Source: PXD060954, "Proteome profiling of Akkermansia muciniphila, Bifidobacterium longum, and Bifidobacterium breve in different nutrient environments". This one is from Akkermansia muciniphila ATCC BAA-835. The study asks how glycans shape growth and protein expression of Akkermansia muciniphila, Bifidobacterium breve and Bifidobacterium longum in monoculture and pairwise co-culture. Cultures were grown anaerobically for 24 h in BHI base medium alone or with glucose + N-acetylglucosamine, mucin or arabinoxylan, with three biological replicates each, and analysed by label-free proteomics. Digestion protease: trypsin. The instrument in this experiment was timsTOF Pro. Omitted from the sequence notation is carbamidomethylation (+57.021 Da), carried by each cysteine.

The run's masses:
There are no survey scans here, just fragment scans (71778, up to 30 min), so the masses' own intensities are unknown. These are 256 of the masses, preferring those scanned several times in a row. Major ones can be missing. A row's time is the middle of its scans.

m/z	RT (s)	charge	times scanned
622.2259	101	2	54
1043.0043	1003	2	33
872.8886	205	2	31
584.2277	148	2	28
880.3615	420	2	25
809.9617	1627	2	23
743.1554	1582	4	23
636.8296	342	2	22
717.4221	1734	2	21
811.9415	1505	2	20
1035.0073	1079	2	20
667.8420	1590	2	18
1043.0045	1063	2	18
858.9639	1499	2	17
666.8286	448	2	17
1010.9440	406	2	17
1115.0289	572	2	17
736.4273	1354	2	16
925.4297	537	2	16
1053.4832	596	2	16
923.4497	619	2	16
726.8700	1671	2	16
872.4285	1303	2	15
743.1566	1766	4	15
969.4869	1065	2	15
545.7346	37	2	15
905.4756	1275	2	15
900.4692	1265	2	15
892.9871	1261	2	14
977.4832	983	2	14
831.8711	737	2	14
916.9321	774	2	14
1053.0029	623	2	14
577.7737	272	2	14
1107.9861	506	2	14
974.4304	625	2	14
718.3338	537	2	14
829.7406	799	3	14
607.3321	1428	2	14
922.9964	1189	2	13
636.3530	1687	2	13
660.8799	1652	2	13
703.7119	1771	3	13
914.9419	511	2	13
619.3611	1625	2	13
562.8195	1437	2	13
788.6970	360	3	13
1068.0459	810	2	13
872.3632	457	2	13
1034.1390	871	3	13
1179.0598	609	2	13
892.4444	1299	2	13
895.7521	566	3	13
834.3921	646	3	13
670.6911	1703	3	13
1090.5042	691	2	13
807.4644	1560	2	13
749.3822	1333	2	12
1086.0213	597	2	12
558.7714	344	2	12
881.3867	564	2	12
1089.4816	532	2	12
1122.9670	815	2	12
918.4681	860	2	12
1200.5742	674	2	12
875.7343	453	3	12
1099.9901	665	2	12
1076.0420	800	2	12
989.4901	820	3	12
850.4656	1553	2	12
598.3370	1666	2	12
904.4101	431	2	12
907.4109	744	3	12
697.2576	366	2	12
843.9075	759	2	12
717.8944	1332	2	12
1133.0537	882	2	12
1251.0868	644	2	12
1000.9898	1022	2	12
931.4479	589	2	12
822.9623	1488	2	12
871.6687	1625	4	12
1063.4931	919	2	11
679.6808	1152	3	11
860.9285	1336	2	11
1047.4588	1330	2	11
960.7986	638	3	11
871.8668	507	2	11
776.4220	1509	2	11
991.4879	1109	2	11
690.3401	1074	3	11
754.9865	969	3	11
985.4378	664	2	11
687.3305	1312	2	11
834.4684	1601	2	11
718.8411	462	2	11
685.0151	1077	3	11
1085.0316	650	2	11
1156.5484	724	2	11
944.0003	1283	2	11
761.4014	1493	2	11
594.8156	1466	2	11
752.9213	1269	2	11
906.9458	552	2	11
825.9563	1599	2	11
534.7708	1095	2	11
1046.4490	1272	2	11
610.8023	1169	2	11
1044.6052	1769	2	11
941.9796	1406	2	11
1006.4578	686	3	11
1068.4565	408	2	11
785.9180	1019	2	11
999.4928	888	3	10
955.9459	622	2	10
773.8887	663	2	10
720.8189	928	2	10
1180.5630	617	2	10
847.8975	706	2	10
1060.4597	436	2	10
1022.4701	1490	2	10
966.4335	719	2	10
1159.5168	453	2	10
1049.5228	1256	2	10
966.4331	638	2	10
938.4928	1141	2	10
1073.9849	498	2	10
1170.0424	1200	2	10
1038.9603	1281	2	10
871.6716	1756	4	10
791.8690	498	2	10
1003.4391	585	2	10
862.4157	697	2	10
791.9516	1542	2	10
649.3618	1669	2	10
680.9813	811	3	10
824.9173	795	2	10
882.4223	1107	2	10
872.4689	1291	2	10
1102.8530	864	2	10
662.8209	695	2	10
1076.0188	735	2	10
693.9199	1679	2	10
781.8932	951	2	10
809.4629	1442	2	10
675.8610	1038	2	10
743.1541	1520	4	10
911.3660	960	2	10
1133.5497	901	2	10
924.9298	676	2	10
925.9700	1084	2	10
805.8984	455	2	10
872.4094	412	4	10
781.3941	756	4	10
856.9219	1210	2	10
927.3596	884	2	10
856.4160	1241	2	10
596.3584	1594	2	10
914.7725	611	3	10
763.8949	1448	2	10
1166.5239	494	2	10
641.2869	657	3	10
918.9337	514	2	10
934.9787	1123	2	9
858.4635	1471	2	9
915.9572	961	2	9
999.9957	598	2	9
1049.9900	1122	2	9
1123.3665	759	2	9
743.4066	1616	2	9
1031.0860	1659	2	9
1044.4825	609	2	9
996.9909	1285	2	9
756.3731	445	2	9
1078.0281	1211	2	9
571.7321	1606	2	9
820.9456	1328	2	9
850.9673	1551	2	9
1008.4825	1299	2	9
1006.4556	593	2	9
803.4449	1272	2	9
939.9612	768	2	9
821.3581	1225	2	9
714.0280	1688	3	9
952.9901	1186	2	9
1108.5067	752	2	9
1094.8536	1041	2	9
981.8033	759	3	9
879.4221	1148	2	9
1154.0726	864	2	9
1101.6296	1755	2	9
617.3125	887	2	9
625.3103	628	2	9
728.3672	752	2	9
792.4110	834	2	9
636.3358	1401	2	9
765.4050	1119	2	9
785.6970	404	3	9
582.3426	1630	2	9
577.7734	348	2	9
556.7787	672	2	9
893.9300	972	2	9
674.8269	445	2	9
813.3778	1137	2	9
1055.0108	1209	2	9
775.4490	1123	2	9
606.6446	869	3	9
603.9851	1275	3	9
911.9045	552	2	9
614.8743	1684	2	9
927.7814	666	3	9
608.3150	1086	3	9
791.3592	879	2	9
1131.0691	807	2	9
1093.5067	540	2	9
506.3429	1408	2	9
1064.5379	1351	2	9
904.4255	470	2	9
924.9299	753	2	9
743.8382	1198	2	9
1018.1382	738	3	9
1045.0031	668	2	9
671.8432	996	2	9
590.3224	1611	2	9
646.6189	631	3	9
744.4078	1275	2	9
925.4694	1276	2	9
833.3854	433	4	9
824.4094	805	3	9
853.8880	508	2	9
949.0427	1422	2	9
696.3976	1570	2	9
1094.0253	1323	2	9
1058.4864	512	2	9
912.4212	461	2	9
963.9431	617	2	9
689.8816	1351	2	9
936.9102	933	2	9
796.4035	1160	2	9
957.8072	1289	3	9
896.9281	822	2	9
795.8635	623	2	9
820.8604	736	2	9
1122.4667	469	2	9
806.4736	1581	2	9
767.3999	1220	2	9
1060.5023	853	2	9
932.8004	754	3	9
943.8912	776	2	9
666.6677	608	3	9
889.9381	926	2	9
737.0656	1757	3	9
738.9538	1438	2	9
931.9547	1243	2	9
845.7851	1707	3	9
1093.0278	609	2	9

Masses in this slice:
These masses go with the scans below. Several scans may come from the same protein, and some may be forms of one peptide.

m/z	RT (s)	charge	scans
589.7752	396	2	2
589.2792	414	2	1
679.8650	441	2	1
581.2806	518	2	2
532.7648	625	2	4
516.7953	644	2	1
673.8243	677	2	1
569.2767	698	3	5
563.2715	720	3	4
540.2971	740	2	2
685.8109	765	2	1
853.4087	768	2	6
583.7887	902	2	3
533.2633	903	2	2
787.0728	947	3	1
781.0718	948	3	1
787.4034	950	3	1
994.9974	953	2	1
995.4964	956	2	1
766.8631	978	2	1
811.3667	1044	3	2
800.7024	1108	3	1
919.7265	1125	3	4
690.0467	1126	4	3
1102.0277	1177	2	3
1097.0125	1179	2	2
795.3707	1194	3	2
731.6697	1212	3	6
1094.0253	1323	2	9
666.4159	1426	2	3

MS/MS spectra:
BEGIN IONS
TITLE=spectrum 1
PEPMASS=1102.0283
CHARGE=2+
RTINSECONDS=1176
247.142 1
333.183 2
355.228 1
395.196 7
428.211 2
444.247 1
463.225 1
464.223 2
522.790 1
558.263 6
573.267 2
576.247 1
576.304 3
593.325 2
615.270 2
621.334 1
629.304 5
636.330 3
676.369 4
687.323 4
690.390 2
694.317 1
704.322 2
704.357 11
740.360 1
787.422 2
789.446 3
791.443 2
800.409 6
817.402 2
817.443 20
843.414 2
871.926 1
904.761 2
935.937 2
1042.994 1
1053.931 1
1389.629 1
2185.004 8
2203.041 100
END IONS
First choice: LGYELQLPANM(ox)DNVAYYGR
Est. probability: 90%
Protein: beta-galactosidase (Amuc_0824, B2UQC2)
Annotated peaks: 2203.041 [parent] | 817.443 [b7] | 704.357 [b6] | 395.196 [y3] | 558.263 [y4] | 800.409 [b7-17] | 629.304 [y5] | 687.323 [b6-17] | 676.369 [a6] | 576.304 [b5] | 789.446 [a7] | 463.225 [b4]

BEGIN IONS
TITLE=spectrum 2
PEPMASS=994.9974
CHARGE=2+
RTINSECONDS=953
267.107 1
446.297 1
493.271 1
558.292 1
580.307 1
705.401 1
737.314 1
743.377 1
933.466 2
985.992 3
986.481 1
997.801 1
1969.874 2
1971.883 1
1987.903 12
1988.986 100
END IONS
First choice: HELLSYEAIDNGNSVTVK
Est. probability: 90%
Protein: beta-galactosidase (Amuc_0824, B2UQC2)
Annotated peaks: 1988.986 [parent] | 985.992 [parent-18(2+)] | 933.466 [y9] | 267.107 [b2] | 986.481 [parent-17(2+)] | 743.377 [b6] | 580.307 [b5] | 446.297 [y4] | 493.271 [b4]

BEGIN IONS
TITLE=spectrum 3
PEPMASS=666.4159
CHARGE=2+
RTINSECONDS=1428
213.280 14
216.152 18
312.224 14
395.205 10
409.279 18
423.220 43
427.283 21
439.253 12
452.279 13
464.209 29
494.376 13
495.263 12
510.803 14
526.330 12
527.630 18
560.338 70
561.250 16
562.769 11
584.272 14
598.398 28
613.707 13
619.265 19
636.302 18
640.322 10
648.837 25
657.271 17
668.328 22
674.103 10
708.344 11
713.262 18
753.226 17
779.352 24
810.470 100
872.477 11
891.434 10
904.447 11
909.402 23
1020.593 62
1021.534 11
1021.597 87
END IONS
First choice: IVVPIPDIPQLK
Est. probability: 90%
Protein: beta-galactosidase (Amuc_0824, B2UQC2)
Annotated peaks: 810.470 [y7] | 560.338 [y10(2+)] | 1020.593 [y9] | 423.220 [internal-PIPD] | 598.398 [y5] | 409.279 [b4] | 510.803 [y9(2+)] | 312.224 [b3] | 439.253 [internal-IPDI]

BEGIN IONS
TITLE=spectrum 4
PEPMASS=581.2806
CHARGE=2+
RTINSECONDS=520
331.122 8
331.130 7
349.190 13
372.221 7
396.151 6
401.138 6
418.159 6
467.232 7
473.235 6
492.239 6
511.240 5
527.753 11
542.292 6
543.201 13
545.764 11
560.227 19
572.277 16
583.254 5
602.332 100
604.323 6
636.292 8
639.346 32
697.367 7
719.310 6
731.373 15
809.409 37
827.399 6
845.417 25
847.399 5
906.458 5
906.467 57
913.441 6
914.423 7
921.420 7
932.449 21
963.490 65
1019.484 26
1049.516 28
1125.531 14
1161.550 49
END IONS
First choice: AASSNEPGVMAK
Est. probability: 99%
Protein: beta-galactosidase (Amuc_0824, B2UQC2)
Annotated peaks: 602.332 [y6] | 1161.550 [parent] | 1019.484 [y10] | 845.417 [y8] | 932.449 [y9] | 560.227 [b6] | 572.277 [parent-18(2+)] | 731.373 [y7] | 543.201 [b6-17] | 349.190 [y3] | 545.764 [y11(2+)] | 331.122 [internal-SNE] | 418.159 [internal-SSNE] | 827.399 [y8-18]

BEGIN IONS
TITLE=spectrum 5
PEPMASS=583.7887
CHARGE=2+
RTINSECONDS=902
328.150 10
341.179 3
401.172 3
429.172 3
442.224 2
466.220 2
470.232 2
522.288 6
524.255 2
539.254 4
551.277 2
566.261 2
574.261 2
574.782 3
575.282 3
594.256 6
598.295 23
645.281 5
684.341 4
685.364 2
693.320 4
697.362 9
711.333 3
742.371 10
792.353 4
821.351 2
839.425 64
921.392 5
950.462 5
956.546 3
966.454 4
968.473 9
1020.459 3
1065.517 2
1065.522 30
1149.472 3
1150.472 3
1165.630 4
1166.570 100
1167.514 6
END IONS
First choice: TPEPGYFEVK
Est. probability: 99%
Protein: beta-galactosidase (Amuc_0824, B2UQC2)
Annotated peaks: 1166.570 [parent] | 839.425 [y7] | 1065.522 [y9] | 742.371 [y6] | 328.150 [b3] | 968.473 [y8] | 594.256 [internal-PGYFE] | 522.288 [y4] | 921.392 [b8] | 950.462 [y8-18] | 645.281 [b6] | 792.353 [b7] | 693.320 [internal-PGYFEV] | 575.282 [parent-17(2+)] | 1020.459 [b9] | 574.782 [parent-18(2+)] | 524.255 [y9-18(2+)]

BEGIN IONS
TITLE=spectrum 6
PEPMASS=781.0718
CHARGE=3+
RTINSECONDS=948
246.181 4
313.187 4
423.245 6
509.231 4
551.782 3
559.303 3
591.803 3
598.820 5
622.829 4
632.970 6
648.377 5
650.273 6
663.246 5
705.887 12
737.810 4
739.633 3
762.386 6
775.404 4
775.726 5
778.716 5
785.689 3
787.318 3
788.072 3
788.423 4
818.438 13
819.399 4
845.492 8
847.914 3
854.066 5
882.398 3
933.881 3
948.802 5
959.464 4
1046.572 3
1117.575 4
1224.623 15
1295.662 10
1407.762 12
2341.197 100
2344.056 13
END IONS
First choice: (pyro)-ELKHELLSYEAIDNGNSVTVK
Est. probability: 30%
Other possibilities: anything else - 70%
Protein: beta-galactosidase (Amuc_0824, B2UQC2), if the peptide is right
Annotated peaks: 2341.197 [parent] | 1224.623 [b10] | 818.438 [y8] | 1295.662 [b11] | 845.492 [b7] | 762.386 [b13(2+)] | 423.245 [b7(2+)] | 1117.575 [y11] | 246.181 [y2] | 819.399 [b14(2+)] | 775.404 [parent-17(3+)] | 847.914 [b15(2+)] | 559.303 [y11(2+)]

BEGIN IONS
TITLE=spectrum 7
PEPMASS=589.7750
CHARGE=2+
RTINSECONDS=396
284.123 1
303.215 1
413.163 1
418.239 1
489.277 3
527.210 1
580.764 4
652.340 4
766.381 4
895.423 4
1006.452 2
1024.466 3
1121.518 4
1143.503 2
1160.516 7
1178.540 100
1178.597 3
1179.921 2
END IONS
First choice: GPEENYADRK
Est. probability: 99%
Protein: beta-galactosidase (Amuc_0824, B2UQC2)
Annotated peaks: 1178.540 [parent] | 766.381 [y6] | 652.340 [y5] | 1121.518 [y9] | 895.423 [y7] | 580.764 [parent-18(2+)] | 1024.466 [y8] | 489.277 [y4] | 1006.452 [y8-18] | 413.163 [b4] | 418.239 [y3] | 303.215 [y2] | 284.123 [b3] | 527.210 [b5]

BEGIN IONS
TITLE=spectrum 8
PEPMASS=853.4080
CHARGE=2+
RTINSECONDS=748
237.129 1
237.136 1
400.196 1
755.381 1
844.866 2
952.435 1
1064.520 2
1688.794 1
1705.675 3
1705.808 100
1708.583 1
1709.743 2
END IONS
First choice: HVYQNISTSLTDDGR
Est. probability: 90%
Protein: beta-galactosidase (Amuc_0824, B2UQC2)
Annotated peaks: 1705.808 [parent] | 1064.520 [y10] | 755.381 [b6] | 237.136 [b2] | 400.196 [b3]

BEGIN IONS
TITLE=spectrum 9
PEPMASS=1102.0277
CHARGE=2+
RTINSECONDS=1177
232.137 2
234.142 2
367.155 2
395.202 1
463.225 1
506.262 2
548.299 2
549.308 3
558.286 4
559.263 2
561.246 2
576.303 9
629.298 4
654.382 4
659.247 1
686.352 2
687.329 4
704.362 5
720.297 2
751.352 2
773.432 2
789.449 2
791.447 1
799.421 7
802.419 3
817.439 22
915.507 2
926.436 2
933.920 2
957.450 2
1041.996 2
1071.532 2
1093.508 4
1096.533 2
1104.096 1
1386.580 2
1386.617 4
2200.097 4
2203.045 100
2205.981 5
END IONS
The same precursor as scan 1 and at about the same time. Recurring here: scan 1's b4, b5, b6, b7, y3 and y5.
First choice: LGYELQLPANM(ox)DNVAYYGR
Est. probability: 90%
Protein: beta-galactosidase (Amuc_0824, B2UQC2)
Annotated peaks: 2203.045 [parent] | 817.439 [b7] | 576.303 [b5] | 799.421 [b7-18] | 704.362 [b6] | 1386.617 [y12] | 1093.508 [parent-17(2+)] | 629.298 [y5] | 687.329 [b6-17] | 558.286 [b5-18] | 686.352 [b6-18] | 926.436 [y16-18(2+)] | 789.449 [a7] | 957.450 [y8] | 232.137 [y2] | 659.247 [internal-PANM(ox)DN] | 463.225 [b4] | 395.202 [y3]

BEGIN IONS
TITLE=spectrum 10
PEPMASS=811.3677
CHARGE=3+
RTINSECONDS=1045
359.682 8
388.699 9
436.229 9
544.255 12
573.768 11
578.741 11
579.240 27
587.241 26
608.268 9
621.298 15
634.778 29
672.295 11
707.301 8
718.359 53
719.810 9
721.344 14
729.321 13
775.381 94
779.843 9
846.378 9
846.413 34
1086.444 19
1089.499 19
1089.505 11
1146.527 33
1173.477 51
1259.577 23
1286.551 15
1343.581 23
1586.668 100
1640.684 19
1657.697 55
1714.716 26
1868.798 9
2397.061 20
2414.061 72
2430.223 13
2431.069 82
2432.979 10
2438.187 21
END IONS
First choice: NHPCVIM(ox)W(diox)SLGNEAGPGQNFR
Est. probability: 90%
Protein: beta-galactosidase (Amuc_0824, B2UQC2)
Annotated peaks: 1586.668 [b13] | 775.381 [y7] | 1657.697 [b14] | 718.359 [y6] | 1173.477 [b9] | 846.413 [y8] | 1146.527 [y11] | 634.778 [b10-18(2+)] | 587.241 [b9(2+)] | 1714.716 [b15] | 1343.581 [b11] | 1640.684 [b14-17] | 1086.444 [b8] | 621.298 [y5] | 1286.551 [b10] | 721.344 [b6] | 729.321 [b12(2+)] | 672.295 [b11(2+)] | 1089.505 [y10] | 573.768 [y11(2+)] | 1868.798 [b17] | 436.229 [y3] | 608.268 [b5] | 359.682 [y6(2+)]

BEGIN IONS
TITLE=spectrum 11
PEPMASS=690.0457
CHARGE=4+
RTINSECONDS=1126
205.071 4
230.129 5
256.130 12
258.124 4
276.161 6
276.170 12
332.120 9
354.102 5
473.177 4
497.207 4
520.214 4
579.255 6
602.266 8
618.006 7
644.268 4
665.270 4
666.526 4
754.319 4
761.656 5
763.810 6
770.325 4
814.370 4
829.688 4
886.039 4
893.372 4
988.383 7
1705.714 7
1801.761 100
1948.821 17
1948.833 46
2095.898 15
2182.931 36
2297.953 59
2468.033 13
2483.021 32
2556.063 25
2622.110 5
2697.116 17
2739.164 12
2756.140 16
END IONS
First choice: TTAWDSFFPYGRPQDCGNHEDTR
Est. probability: 90%
Protein: beta-galactosidase (Amuc_0824, B2UQC2)
Annotated peaks: 1801.761 [y15] | 2297.953 [y19] | 1948.833 [y16] | 2182.931 [y18] | 2095.898 [y17] | 256.130 [b3-18] | 988.383 [y8] | 230.129 [internal-AW-28] | 258.124 [internal-AW] | 644.268 [b6-18] | 886.039 [y22(3+)]

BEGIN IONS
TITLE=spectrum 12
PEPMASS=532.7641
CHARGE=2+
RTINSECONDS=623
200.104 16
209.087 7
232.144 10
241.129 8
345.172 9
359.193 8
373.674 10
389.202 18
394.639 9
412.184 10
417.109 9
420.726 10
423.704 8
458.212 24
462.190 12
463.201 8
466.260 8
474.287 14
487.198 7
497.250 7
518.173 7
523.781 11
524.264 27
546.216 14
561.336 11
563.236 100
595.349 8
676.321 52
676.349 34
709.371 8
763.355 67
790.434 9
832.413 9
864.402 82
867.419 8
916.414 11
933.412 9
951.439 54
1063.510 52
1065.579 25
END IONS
First choice: ISTSLTDDGR
Est. probability: 99%
Protein: beta-galactosidase (Amuc_0824, B2UQC2)
Annotated peaks: 563.236 [y5] | 864.402 [y8] | 763.355 [y7] | 951.439 [y9] | 676.321 [y6] | 389.202 [b4] | 546.216 [y5-17] | 462.190 [y4] | 373.674 [y7-17(2+)] | 232.144 [y2] | 933.412 [y9-18] | 423.704 [y8-18(2+)]

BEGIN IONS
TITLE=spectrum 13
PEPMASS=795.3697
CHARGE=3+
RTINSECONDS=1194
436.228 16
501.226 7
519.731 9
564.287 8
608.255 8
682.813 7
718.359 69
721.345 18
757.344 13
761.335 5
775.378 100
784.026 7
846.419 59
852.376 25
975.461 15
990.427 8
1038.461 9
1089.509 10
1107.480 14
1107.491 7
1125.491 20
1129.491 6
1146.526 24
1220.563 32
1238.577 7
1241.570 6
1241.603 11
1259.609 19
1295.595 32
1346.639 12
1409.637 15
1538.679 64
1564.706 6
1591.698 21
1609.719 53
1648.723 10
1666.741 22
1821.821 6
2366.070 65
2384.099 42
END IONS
Relative to scan 10, the neutral mass is about 47.99 Da lighter. The peaks in common include that scan's b5, b6, y3, y6, y7, y8, y10 and y11. Moved by the same mass: that scan's b8 to 1038.461, b9 to 1125.491, b10 to 1238.577, b11 to 1295.595, b13 to 1538.679.
First choice: NHPCVIMWSLGNEAGPGQNFR
Est. probability: 98%
Protein: beta-galactosidase (Amuc_0824, B2UQC2)
Annotated peaks: 775.378 [y7] | 718.359 [y6] | 1538.679 [b13] | 846.419 [y8] | 1609.719 [b14] | 2384.099 [parent] | 1295.595 [b11] | 1220.563 [b10-18] | 852.376 [b7] | 1146.526 [y11] | 1666.741 [b15] | 1591.698 [b14-18] | 1125.491 [b9] | 1259.609 [y12] | 721.345 [b6] | 436.228 [y3] | 1409.637 [b12] | 975.461 [y9] | 1346.639 [y13] | 1241.603 [y12-18] | 1648.723 [b15-18] | 1089.509 [y10] | 1038.461 [b8] | 519.731 [b8(2+)] | 608.255 [b5] | 564.287 [y4] | 1238.577 [b10] | 1107.491 [b9-18] | 1129.491 [y11-17] | 761.335 [b13-17(2+)]

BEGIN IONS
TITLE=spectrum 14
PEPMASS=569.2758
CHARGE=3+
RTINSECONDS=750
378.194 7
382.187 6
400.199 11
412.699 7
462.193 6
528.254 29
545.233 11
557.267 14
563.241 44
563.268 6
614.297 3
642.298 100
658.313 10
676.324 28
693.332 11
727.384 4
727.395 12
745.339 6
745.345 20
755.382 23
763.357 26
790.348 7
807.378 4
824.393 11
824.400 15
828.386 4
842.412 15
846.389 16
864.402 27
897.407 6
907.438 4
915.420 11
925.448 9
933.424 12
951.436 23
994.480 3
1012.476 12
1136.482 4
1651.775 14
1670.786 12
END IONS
Compared with scan 12, this peptide measures about 641.29 Da heavier. The peaks in common include scan 12's y4, y5, y6, y7, y8 and y9.
First choice: HVYQNISTSLTDDGR
Est. probability: 99%
Protein: beta-galactosidase (Amuc_0824, B2UQC2)
Annotated peaks: 642.298 [b5] | 563.241 [y5] | 528.254 [b4] | 676.324 [y6] | 864.402 [y8] | 763.357 [y7] | 951.436 [y9] | 755.382 [b6] | 745.345 [y7-18] | 846.389 [y8-18] | 824.400 [b7-18] | 842.412 [b7] | 933.424 [y9-18] | 1012.476 [b9-18] | 400.199 [b3] | 545.233 [y5-18] | 658.313 [y6-18] | 925.448 [b8-18] | 378.194 [b6(2+)] | 462.193 [y4] | 563.268 [parent-18(3+)] | 727.384 [a6] | 614.297 [b11-17(2+)]

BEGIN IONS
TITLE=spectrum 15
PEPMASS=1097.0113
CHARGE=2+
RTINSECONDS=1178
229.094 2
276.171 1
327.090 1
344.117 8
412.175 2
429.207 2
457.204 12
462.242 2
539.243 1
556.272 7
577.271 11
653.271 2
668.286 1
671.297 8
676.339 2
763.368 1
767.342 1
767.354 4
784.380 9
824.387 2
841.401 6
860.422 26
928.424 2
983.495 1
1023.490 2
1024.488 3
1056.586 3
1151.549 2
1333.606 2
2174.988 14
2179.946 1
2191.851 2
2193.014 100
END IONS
First choice: NNDIVDLGSNQYPSVDWTR
Est. probability: 99%
Protein: beta-galactosidase (Amuc_0824, B2UQC2)
Annotated peaks: 2193.014 [parent] | 860.422 [y7] | 457.204 [b4] | 577.271 [y4] | 784.380 [b7] | 671.297 [b6] | 344.117 [b3] | 556.272 [b5] | 841.401 [b8] | 767.354 [b7-17] | 1024.488 [y8 iso1] | 462.242 [y3] | 1333.606 [b12] | 1023.490 [y8] | 1151.549 [y9] | 928.424 [b9] | 229.094 [b2] | 676.339 [y5] | 824.387 [b8-17] | 429.207 [a4] | 763.368 [y6] | 276.171 [y2] | 327.090 [b3-17] | 539.243 [b5-17]

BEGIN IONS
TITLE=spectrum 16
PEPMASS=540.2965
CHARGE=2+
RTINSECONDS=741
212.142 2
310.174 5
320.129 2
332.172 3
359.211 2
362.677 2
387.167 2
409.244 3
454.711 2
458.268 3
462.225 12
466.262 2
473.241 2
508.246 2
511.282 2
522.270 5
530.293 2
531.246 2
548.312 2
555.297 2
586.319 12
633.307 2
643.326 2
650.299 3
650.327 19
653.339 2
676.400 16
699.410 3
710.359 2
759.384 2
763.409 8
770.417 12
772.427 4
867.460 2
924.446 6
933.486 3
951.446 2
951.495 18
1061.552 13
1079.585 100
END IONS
First choice: KSGMPLGVYK
Est. probability: 99%
Protein: beta-galactosidase (Amuc_0824, B2UQC2)
Annotated peaks: 1079.585 [parent] | 951.495 [y9] | 676.400 [y6] | 770.417 [b8] | 310.174 [y2] | 933.486 [b9] | 409.244 [y3] | 653.339 [b7-18] | 466.262 [y4] | 530.293 [internal-PLGVY] | 387.167 [b4-17]

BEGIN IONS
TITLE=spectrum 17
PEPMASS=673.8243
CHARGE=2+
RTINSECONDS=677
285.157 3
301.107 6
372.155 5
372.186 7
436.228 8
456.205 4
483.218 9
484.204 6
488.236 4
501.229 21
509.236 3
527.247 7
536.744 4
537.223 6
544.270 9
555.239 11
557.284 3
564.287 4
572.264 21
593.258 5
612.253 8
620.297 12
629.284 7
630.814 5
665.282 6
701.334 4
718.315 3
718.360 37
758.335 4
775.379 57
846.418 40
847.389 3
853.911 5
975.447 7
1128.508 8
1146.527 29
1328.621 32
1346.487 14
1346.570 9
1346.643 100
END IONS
Against scan 13, this peptide measures about 1037.45 Da lighter. The peaks in common include scan 13's y3, y4, y6, y7, y8 and y11. Shifted by that mass: that scan's b12 to 372.186 (b4 here), b13 to 501.229 (b5 here), b14 to 572.264 (b6 here), b15 to 629.284 (b7 here).
First choice: SLGNEAGPGQNFR
Est. probability: 99%
Protein: beta-galactosidase (Amuc_0824, B2UQC2)
Annotated peaks: 1346.643 [parent] | 775.379 [y7] | 846.418 [y8] | 718.360 [y6] | 1146.527 [y11] | 572.264 [b6] | 501.229 [b5] | 555.239 [b6-17] | 544.270 [a6] | 483.218 [b5-18] | 612.253 [b7-17] | 436.228 [y3] | 1128.508 [y11-18] | 629.284 [b7] | 372.186 [b4] | 484.204 [b5-17] | 564.287 [y4] | 701.334 [y6-17] | 536.744 [y10-17(2+)] | 488.236 [y9(2+)]

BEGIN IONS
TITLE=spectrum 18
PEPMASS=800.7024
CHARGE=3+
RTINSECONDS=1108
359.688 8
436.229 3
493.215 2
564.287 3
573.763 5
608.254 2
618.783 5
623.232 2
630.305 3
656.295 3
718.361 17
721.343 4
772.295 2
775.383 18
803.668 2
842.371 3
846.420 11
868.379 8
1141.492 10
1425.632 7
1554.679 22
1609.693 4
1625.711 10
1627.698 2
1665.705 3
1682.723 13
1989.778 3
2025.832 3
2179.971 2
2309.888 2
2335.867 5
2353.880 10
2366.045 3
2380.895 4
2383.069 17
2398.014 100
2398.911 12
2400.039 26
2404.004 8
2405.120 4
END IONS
Compared with scan 13, this peptide measures about 16.00 Da heavier. Recurring here: scan 13's b5, b6, y3, y4, y6, y7 and y8. Moved by the same mass: scan 13's b7 to 868.379, b9 to 1141.492, b12 to 1425.632, b13 to 1554.679, b14 to 1625.711.
First choice: NHPCVIM(ox)WSLGNEAGPGQNFR
Est. probability: 99%
Protein: beta-galactosidase (Amuc_0824, B2UQC2)
Annotated peaks: 1554.679 [b13] | 775.383 [y7] | 718.361 [y6] | 1682.723 [b15] | 846.420 [y8] | 1141.492 [b9] | 1625.711 [b14] | 868.379 [b7] | 359.688 [y6(2+)] | 1425.632 [b12] | 573.763 [y11(2+)] | 618.783 [b10-18(2+)] | 721.343 [b6] | 656.295 [b11(2+)] | 1665.705 [b15-17] | 564.287 [y4] | 436.229 [y3] | 630.305 [y12(2+)] | 608.254 [b5]

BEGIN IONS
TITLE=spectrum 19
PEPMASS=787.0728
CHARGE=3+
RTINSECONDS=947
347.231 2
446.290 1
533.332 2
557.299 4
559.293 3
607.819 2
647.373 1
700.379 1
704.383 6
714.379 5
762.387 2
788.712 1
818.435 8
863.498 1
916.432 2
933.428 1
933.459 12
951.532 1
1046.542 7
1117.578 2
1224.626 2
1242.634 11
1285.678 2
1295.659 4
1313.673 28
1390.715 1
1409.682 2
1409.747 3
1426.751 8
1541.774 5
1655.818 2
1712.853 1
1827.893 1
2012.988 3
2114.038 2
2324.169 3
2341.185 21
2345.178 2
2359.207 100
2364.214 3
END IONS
Compared with scan 2, the neutral mass is about 370.22 Da heavier. Shared peaks include that scan's y4 and y9. Shifted by that mass: that scan's b4 to 863.498 (b7 here).
First choice: ELKHELLSYEAIDNGNSVTVK
Est. probability: 99%
Protein: beta-galactosidase (Amuc_0824, B2UQC2)
Annotated peaks: 2359.207 [parent] | 1313.673 [b11] | 933.459 [y9] | 1242.634 [b10] | 818.435 [y8] | 1426.751 [b12] | 1046.542 [y10] | 704.383 [y7] | 1541.774 [b13] | 1295.659 [b11-18] | 557.299 [b9(2+)] | 1409.747 [b12-17] | 2012.988 [b18] | 559.293 [y11(2+)] | 1655.818 [b14] | 1285.678 [a11] | 1224.626 [b10-18] | 1409.682 [y13] | 1117.578 [y11] | 347.231 [y3] | 2114.038 [b19] | 762.387 [b13-18(2+)] | 533.332 [y5] | 916.432 [y9-17] | 647.373 [y6] | 863.498 [b7] | 446.290 [y4] | 1712.853 [b15]

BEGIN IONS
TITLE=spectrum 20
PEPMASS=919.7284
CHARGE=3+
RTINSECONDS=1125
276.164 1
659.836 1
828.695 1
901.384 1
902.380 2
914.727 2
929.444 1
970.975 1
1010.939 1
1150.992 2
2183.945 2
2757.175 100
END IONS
First choice: TTAWDSFFPYGRPQDCGNHEDTR
Est. probability: 60%
Other possibilities: anything else - 40%
Protein: beta-galactosidase (Amuc_0824, B2UQC2), if the peptide is right
Annotated peaks: 2757.175 [parent] | 276.164 [y2] | 901.384 [y15(2+)]

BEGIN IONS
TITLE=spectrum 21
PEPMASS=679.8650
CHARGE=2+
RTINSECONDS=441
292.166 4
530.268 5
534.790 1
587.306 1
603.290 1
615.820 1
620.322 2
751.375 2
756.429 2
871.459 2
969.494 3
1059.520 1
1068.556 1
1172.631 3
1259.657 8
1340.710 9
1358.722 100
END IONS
First choice: VSLSTDKHTVSGK
Est. probability: 99%
Protein: beta-galactosidase (Amuc_0824, B2UQC2)
Annotated peaks: 1358.722 [parent] | 1259.657 [y12] | 530.268 [y10(2+)] | 1172.631 [y11] | 969.494 [b9] | 871.459 [y8] | 756.429 [y7] | 603.290 [b6] | 1068.556 [b10] | 1059.520 [y10] | 534.790 [b10(2+)]

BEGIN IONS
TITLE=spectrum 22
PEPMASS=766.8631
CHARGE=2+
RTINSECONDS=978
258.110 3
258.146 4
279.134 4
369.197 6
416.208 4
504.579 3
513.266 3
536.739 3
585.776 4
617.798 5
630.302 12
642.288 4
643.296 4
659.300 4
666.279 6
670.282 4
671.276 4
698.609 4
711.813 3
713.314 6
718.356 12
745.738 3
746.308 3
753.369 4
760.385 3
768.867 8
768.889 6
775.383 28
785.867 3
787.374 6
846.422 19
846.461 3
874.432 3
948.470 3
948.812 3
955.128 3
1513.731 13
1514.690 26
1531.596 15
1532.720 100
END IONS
Compared with scan 17, the neutral mass is about 186.08 Da heavier. Shared peaks include scan 17's y6, y7 and y8.
First choice: WSLGNEAGPGQNFR
Est. probability: 90%
Protein: beta-galactosidase (Amuc_0824, B2UQC2)
Annotated peaks: 1532.720 [parent] | 775.383 [y7] | 846.422 [y8] | 630.302 [y12(2+)] | 718.356 [y6] | 369.197 [b3-18] | 258.146 [internal-SLG] | 670.282 [b6-17] | 258.110 [internal-EAG] | 536.739 [y10-17(2+)]

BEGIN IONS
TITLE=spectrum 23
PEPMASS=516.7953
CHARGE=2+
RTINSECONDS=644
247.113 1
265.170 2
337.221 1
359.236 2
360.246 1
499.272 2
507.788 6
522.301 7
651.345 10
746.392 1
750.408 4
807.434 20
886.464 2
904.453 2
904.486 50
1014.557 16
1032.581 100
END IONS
First choice: KPGVEYALR
Est. probability: 99%
Protein: beta-galactosidase (Amuc_0824, B2UQC2)
Annotated peaks: 1032.581 [parent] | 904.486 [y8] | 807.434 [y7] | 651.345 [y5] | 522.301 [y4] | 507.788 [parent-18(2+)] | 750.408 [y6] | 886.464 [y8-18] | 359.236 [y3]

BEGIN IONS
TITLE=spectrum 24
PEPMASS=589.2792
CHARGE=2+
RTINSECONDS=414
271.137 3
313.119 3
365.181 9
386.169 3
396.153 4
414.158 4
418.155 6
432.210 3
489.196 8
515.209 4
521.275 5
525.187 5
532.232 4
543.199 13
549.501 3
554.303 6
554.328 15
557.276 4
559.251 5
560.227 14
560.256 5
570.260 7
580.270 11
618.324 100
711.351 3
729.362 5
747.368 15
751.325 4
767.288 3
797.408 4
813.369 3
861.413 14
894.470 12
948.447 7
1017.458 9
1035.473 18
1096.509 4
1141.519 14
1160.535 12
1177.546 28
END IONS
Compared with scan 4, the neutral mass is about 16.00 Da heavier. Shared peaks include scan 4's b6. Moved by the same mass: that scan's y3 to 365.181, y6 to 618.324, y7 to 747.368, y8 to 861.413, y9 to 948.447.
First choice: AASSNEPGVM(ox)AK
Est. probability: 99%
Protein: beta-galactosidase (Amuc_0824, B2UQC2)
Annotated peaks: 618.324 [y6] | 1177.546 [parent] | 1035.473 [y10] | 747.368 [y7] | 554.328 [y6-64] | 560.227 [b6] | 861.413 [y8] | 543.199 [b6-17] | 580.270 [parent-18(2+)] | 1017.458 [y10-18] | 365.181 [y3] | 948.447 [y9] | 418.155 [internal-SSNE] | 521.275 [y5] | 729.362 [y7-18] | 414.158 [b5-17] | 797.408 [y8-64] | 557.276 [parent-64(2+)] | 532.232 [a6] | 813.369 [b9]

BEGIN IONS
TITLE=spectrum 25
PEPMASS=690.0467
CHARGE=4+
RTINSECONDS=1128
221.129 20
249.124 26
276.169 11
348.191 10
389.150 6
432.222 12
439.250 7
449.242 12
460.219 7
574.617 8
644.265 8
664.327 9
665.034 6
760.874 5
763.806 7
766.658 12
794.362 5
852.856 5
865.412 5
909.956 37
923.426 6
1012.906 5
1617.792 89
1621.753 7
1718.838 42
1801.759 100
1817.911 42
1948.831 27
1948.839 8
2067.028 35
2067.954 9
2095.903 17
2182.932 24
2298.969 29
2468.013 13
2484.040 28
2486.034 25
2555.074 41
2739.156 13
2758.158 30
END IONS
Same precursor as scan 11 and at about the same time. Recurring here: scan 11's y15, y16, y17 and y18.
First choice: TTAWDSFFPYGRPQDCGNHEDTR
Est. probability: 90%
Protein: beta-galactosidase (Amuc_0824, B2UQC2)
Annotated peaks: 1801.759 [y15] | 2555.074 [y21] | 2484.040 [y20] | 2182.932 [y18] | 2095.903 [y17] | 766.658 [y19(3+)] | 432.222 [a4] | 276.169 [y2] | 1948.839 [y16] | 644.265 [b6-18] | 460.219 [b4] | 852.856 [y14(2+)]
Probably co-isolated: TFVTPLVEEKEEGMAMVR (3+, m/z 689.35): 249.124 [b2] | 348.191 [b3] | 449.242 [b4] | 664.327 [y6] | 1617.792 [y14] | 1718.838 [y15] | 1817.911 [y16]

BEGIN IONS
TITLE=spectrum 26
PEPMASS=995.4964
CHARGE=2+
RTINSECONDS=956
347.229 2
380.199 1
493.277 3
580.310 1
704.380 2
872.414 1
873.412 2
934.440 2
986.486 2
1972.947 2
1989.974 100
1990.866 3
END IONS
First choice: HELLSYEAIDN(deam)GNSVTVK
Est. probability: 45%
Other possibilities: HELLSYEAIDNGNSVTVK with an M+1 precursor - 35%; HELLSYEAIDNGN(deam)SVTVK - 10%; anything else - 10%
Protein: beta-galactosidase (Amuc_0824, B2UQC2)
Annotated peaks (best match): 1989.974 [parent] | 493.277 [b4] | 986.486 [parent-18(2+)] | 347.229 [y3] | 934.440 [y9] | 872.414 [b7] | 580.310 [b5]

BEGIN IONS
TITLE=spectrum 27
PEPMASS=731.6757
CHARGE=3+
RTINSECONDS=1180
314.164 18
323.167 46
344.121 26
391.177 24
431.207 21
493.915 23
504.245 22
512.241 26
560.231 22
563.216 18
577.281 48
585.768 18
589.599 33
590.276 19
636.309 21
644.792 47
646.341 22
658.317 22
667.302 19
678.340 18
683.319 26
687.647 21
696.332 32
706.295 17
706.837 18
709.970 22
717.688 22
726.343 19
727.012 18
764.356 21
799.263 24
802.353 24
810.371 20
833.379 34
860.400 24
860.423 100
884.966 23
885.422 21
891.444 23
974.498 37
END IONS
Same neutral mass as scan 15, in a different charge state and at about the same time. Shared peaks include scan 15's b3, y4 and y7.
First choice: NNDIVDLGSNQYPSVDWTR
Est. probability: 60%
Other possibilities: anything else - 40%
Protein: beta-galactosidase (Amuc_0824, B2UQC2), if the peptide is right
Annotated peaks: 860.423 [y7] | 577.281 [y4] | 696.332 [y12-18(2+)] | 344.121 [b3] | 512.241 [y8(2+)] | 860.400 [y15-17(2+)] | 810.371 [y14-18(2+)]

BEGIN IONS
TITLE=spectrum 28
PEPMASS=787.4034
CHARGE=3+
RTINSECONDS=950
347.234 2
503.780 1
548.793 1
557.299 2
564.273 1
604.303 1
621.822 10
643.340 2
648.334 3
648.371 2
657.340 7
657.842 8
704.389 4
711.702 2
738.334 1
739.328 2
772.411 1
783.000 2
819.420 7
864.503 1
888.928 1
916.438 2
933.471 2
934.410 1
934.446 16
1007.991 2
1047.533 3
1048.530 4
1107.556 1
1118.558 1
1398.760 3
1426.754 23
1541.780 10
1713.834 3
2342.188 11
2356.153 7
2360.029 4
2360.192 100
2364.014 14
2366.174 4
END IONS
Against scan 19, this peptide measures about 0.99 Da heavier. The peaks in common include scan 19's b9(2+), b12, b13, y3 and y7. Shifted by that mass: scan 19's b15 to 1713.834, y8 to 819.420, y9 to 934.446, y10 to 1047.533, y11 to 1118.558.
First choice: ELKHELLSYEAIDN(deam)GNSVTVK
Est. probability: 90%
Protein: beta-galactosidase (Amuc_0824, B2UQC2)
Annotated peaks: 2360.192 [parent] | 1426.754 [b12] | 934.446 [y9] | 1541.780 [b13] | 621.822 [b10(2+)] | 657.842 [b11(2+) iso1] | 819.420 [y8] | 657.340 [b11(2+)] | 1048.530 [y10 iso1] | 704.389 [y7] | 1713.834 [b15] | 648.334 [b11-18(2+)] | 1047.533 [y10] | 1398.760 [a12] | 557.299 [b9(2+)] | 347.234 [y3] | 916.438 [y9-18] | 548.793 [b9-17(2+)] | 1107.556 [b20(2+)] | 1118.558 [y11]

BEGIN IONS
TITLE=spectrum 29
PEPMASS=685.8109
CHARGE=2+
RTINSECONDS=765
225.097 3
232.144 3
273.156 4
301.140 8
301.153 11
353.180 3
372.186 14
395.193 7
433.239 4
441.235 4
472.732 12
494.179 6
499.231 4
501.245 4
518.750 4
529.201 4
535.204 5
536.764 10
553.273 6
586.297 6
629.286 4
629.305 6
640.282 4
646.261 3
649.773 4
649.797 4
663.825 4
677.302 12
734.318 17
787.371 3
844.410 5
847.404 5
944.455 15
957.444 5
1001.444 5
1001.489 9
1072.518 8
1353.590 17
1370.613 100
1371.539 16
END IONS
Against scan 9, the neutral mass is about 832.43 Da lighter. The peaks in common include that scan's y2, y5 and y8.
First choice: PANMDNVAYYGR
Est. probability: 70%
Other possibilities: anything else - 30%
Protein: beta-galactosidase (Amuc_0824, B2UQC2), if the peptide is right
Annotated peaks: 1370.613 [parent] | 677.302 [parent-17(2+)] | 629.305 [y5] | 957.444 [y8] | 529.201 [b5] | 232.144 [y2]

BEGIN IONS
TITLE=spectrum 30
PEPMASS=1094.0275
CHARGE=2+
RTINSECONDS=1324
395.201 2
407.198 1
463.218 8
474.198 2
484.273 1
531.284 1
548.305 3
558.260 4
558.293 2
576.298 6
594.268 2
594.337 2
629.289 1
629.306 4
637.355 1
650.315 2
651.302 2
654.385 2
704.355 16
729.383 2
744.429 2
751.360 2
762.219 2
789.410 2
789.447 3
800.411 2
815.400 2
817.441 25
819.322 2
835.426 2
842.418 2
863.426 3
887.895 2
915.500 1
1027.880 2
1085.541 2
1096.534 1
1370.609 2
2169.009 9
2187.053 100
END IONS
Compared with scan 9, the neutral mass is about 16.00 Da lighter. Shared peaks include that scan's b4, b5, b6, b7, y3 and y5. Moved by the same mass: that scan's y12 to 1370.609.
First choice: LGYELQLPANMDNVAYYGR
Est. probability: 90%
Protein: beta-galactosidase (Amuc_0824, B2UQC2)
Annotated peaks: 2187.053 [parent] | 817.441 [b7] | 704.355 [b6] | 463.218 [b4] | 576.298 [b5] | 629.306 [y5] | 558.260 [y4] | 548.305 [a5] | 789.447 [a7] | 395.201 [y3] | 800.411 [b7-17] | 842.418 [y7] | 1370.609 [y12] | 558.293 [b5-18] | 484.273 [internal-ELQL]

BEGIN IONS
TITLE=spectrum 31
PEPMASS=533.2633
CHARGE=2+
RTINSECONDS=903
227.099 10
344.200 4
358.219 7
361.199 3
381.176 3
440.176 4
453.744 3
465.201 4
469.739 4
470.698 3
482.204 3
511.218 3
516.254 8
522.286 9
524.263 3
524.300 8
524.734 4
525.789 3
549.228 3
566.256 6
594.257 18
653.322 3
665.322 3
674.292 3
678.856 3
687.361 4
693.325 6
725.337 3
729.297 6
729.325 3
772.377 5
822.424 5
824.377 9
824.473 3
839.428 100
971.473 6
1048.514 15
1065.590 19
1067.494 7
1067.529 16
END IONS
First choice: no reliable match

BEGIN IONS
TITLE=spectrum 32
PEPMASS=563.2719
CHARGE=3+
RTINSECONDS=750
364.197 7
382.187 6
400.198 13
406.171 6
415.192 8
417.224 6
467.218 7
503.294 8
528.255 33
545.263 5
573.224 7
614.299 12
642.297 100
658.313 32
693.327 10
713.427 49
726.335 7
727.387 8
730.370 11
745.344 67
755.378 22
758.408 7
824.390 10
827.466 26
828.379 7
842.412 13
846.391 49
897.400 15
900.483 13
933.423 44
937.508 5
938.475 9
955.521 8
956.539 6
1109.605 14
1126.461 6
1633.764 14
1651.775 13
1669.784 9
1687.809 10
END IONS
First choice: HVYQNISTSLT(-h2o)DDGR
Est. probability: 40%
Other possibilities: HVYQNISTSLTDD(-h2o)GR - 25%; HVYQNISTSLTD(-h2o)DGR - 20%; anything else - 15%
Protein: beta-galactosidase (Amuc_0824, B2UQC2)
Annotated peaks (best match): 642.297 [b5] | 745.344 [y7] | 846.391 [y8] | 933.423 [y9] | 528.255 [b4] | 658.313 [y6] | 755.378 [b6] | 400.198 [b3] | 842.412 [b7] | 614.299 [a5] | 727.387 [a6] | 726.335 [y13(2+)] | 828.379 [y8-18] | 467.218 [y9(2+)] | 406.171 [internal-YQN] | 382.187 [b3-18]

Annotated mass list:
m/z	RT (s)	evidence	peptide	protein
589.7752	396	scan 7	GPEENYADRK	beta-galactosidase (B2UQC2)
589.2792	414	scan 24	AASSNEPGVM(ox)AK	beta-galactosidase (B2UQC2)
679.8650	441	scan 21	VSLSTDKHTVSGK	beta-galactosidase (B2UQC2)
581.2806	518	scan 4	AASSNEPGVMAK	beta-galactosidase (B2UQC2)
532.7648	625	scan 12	ISTSLTDDGR	beta-galactosidase (B2UQC2)
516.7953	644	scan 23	KPGVEYALR	beta-galactosidase (B2UQC2)
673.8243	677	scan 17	SLGNEAGPGQNFR	beta-galactosidase (B2UQC2)
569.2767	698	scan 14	HVYQNISTSLTDDGR	beta-galactosidase (B2UQC2)
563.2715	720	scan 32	HVYQNISTSLT(-h2o)DDGR (site uncertain)	beta-galactosidase (B2UQC2)
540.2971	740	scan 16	KSGMPLGVYK	beta-galactosidase (B2UQC2)
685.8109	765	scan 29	PANMDNVAYYGR (uncertain)	beta-galactosidase (B2UQC2), if the peptide is right
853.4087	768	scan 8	HVYQNISTSLTDDGR	beta-galactosidase (B2UQC2)
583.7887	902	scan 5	TPEPGYFEVK	beta-galactosidase (B2UQC2)
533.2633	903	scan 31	unlabelled	-
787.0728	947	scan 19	ELKHELLSYEAIDNGNSVTVK	beta-galactosidase (B2UQC2)
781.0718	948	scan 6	(pyro)-ELKHELLSYEAIDNGNSVTVK (only a guess)	beta-galactosidase (B2UQC2), if the peptide is right
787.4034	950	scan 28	ELKHELLSYEAIDN(deam)GNSVTVK	beta-galactosidase (B2UQC2)
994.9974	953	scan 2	HELLSYEAIDNGNSVTVK	beta-galactosidase (B2UQC2)
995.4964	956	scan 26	HELLSYEAIDN(deam)GNSVTVK (modification uncertain)	beta-galactosidase (B2UQC2)
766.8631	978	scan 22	WSLGNEAGPGQNFR	beta-galactosidase (B2UQC2)
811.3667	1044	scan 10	NHPCVIM(ox)W(diox)SLGNEAGPGQNFR	beta-galactosidase (B2UQC2)
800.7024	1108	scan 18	NHPCVIM(ox)WSLGNEAGPGQNFR	beta-galactosidase (B2UQC2)
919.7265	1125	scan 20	TTAWDSFFPYGRPQDCGNHEDTR (uncertain)	beta-galactosidase (B2UQC2), if the peptide is right
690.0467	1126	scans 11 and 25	TTAWDSFFPYGRPQDCGNHEDTR	beta-galactosidase (B2UQC2)
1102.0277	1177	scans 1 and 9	LGYELQLPANM(ox)DNVAYYGR	beta-galactosidase (B2UQC2)
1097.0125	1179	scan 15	NNDIVDLGSNQYPSVDWTR	beta-galactosidase (B2UQC2)
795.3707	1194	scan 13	NHPCVIMWSLGNEAGPGQNFR	beta-galactosidase (B2UQC2)
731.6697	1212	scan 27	NNDIVDLGSNQYPSVDWTR (uncertain)	beta-galactosidase (B2UQC2), if the peptide is right
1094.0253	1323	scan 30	LGYELQLPANMDNVAYYGR	beta-galactosidase (B2UQC2)
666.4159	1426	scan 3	IVVPIPDIPQLK	beta-galactosidase (B2UQC2)

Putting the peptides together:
- Scans 1, 2, 3, 4, 5, 7, 8, 9, 10, 11, 12, 13, 14, 15, 16, 17, 18, 19, 21, 22, 23, 24, 25, 26, 28, 30 and 32: 17 peptides of beta-galactosidase (Amuc_0824, B2UQC2). These scans cover residues 515-535, 555-573, 664-688, 732-743, 746-754, 795-807, 842-853, 861-881 and 950-1010 of its 1264 residues. Scans 6, 20, 27 and 29 may belong here too.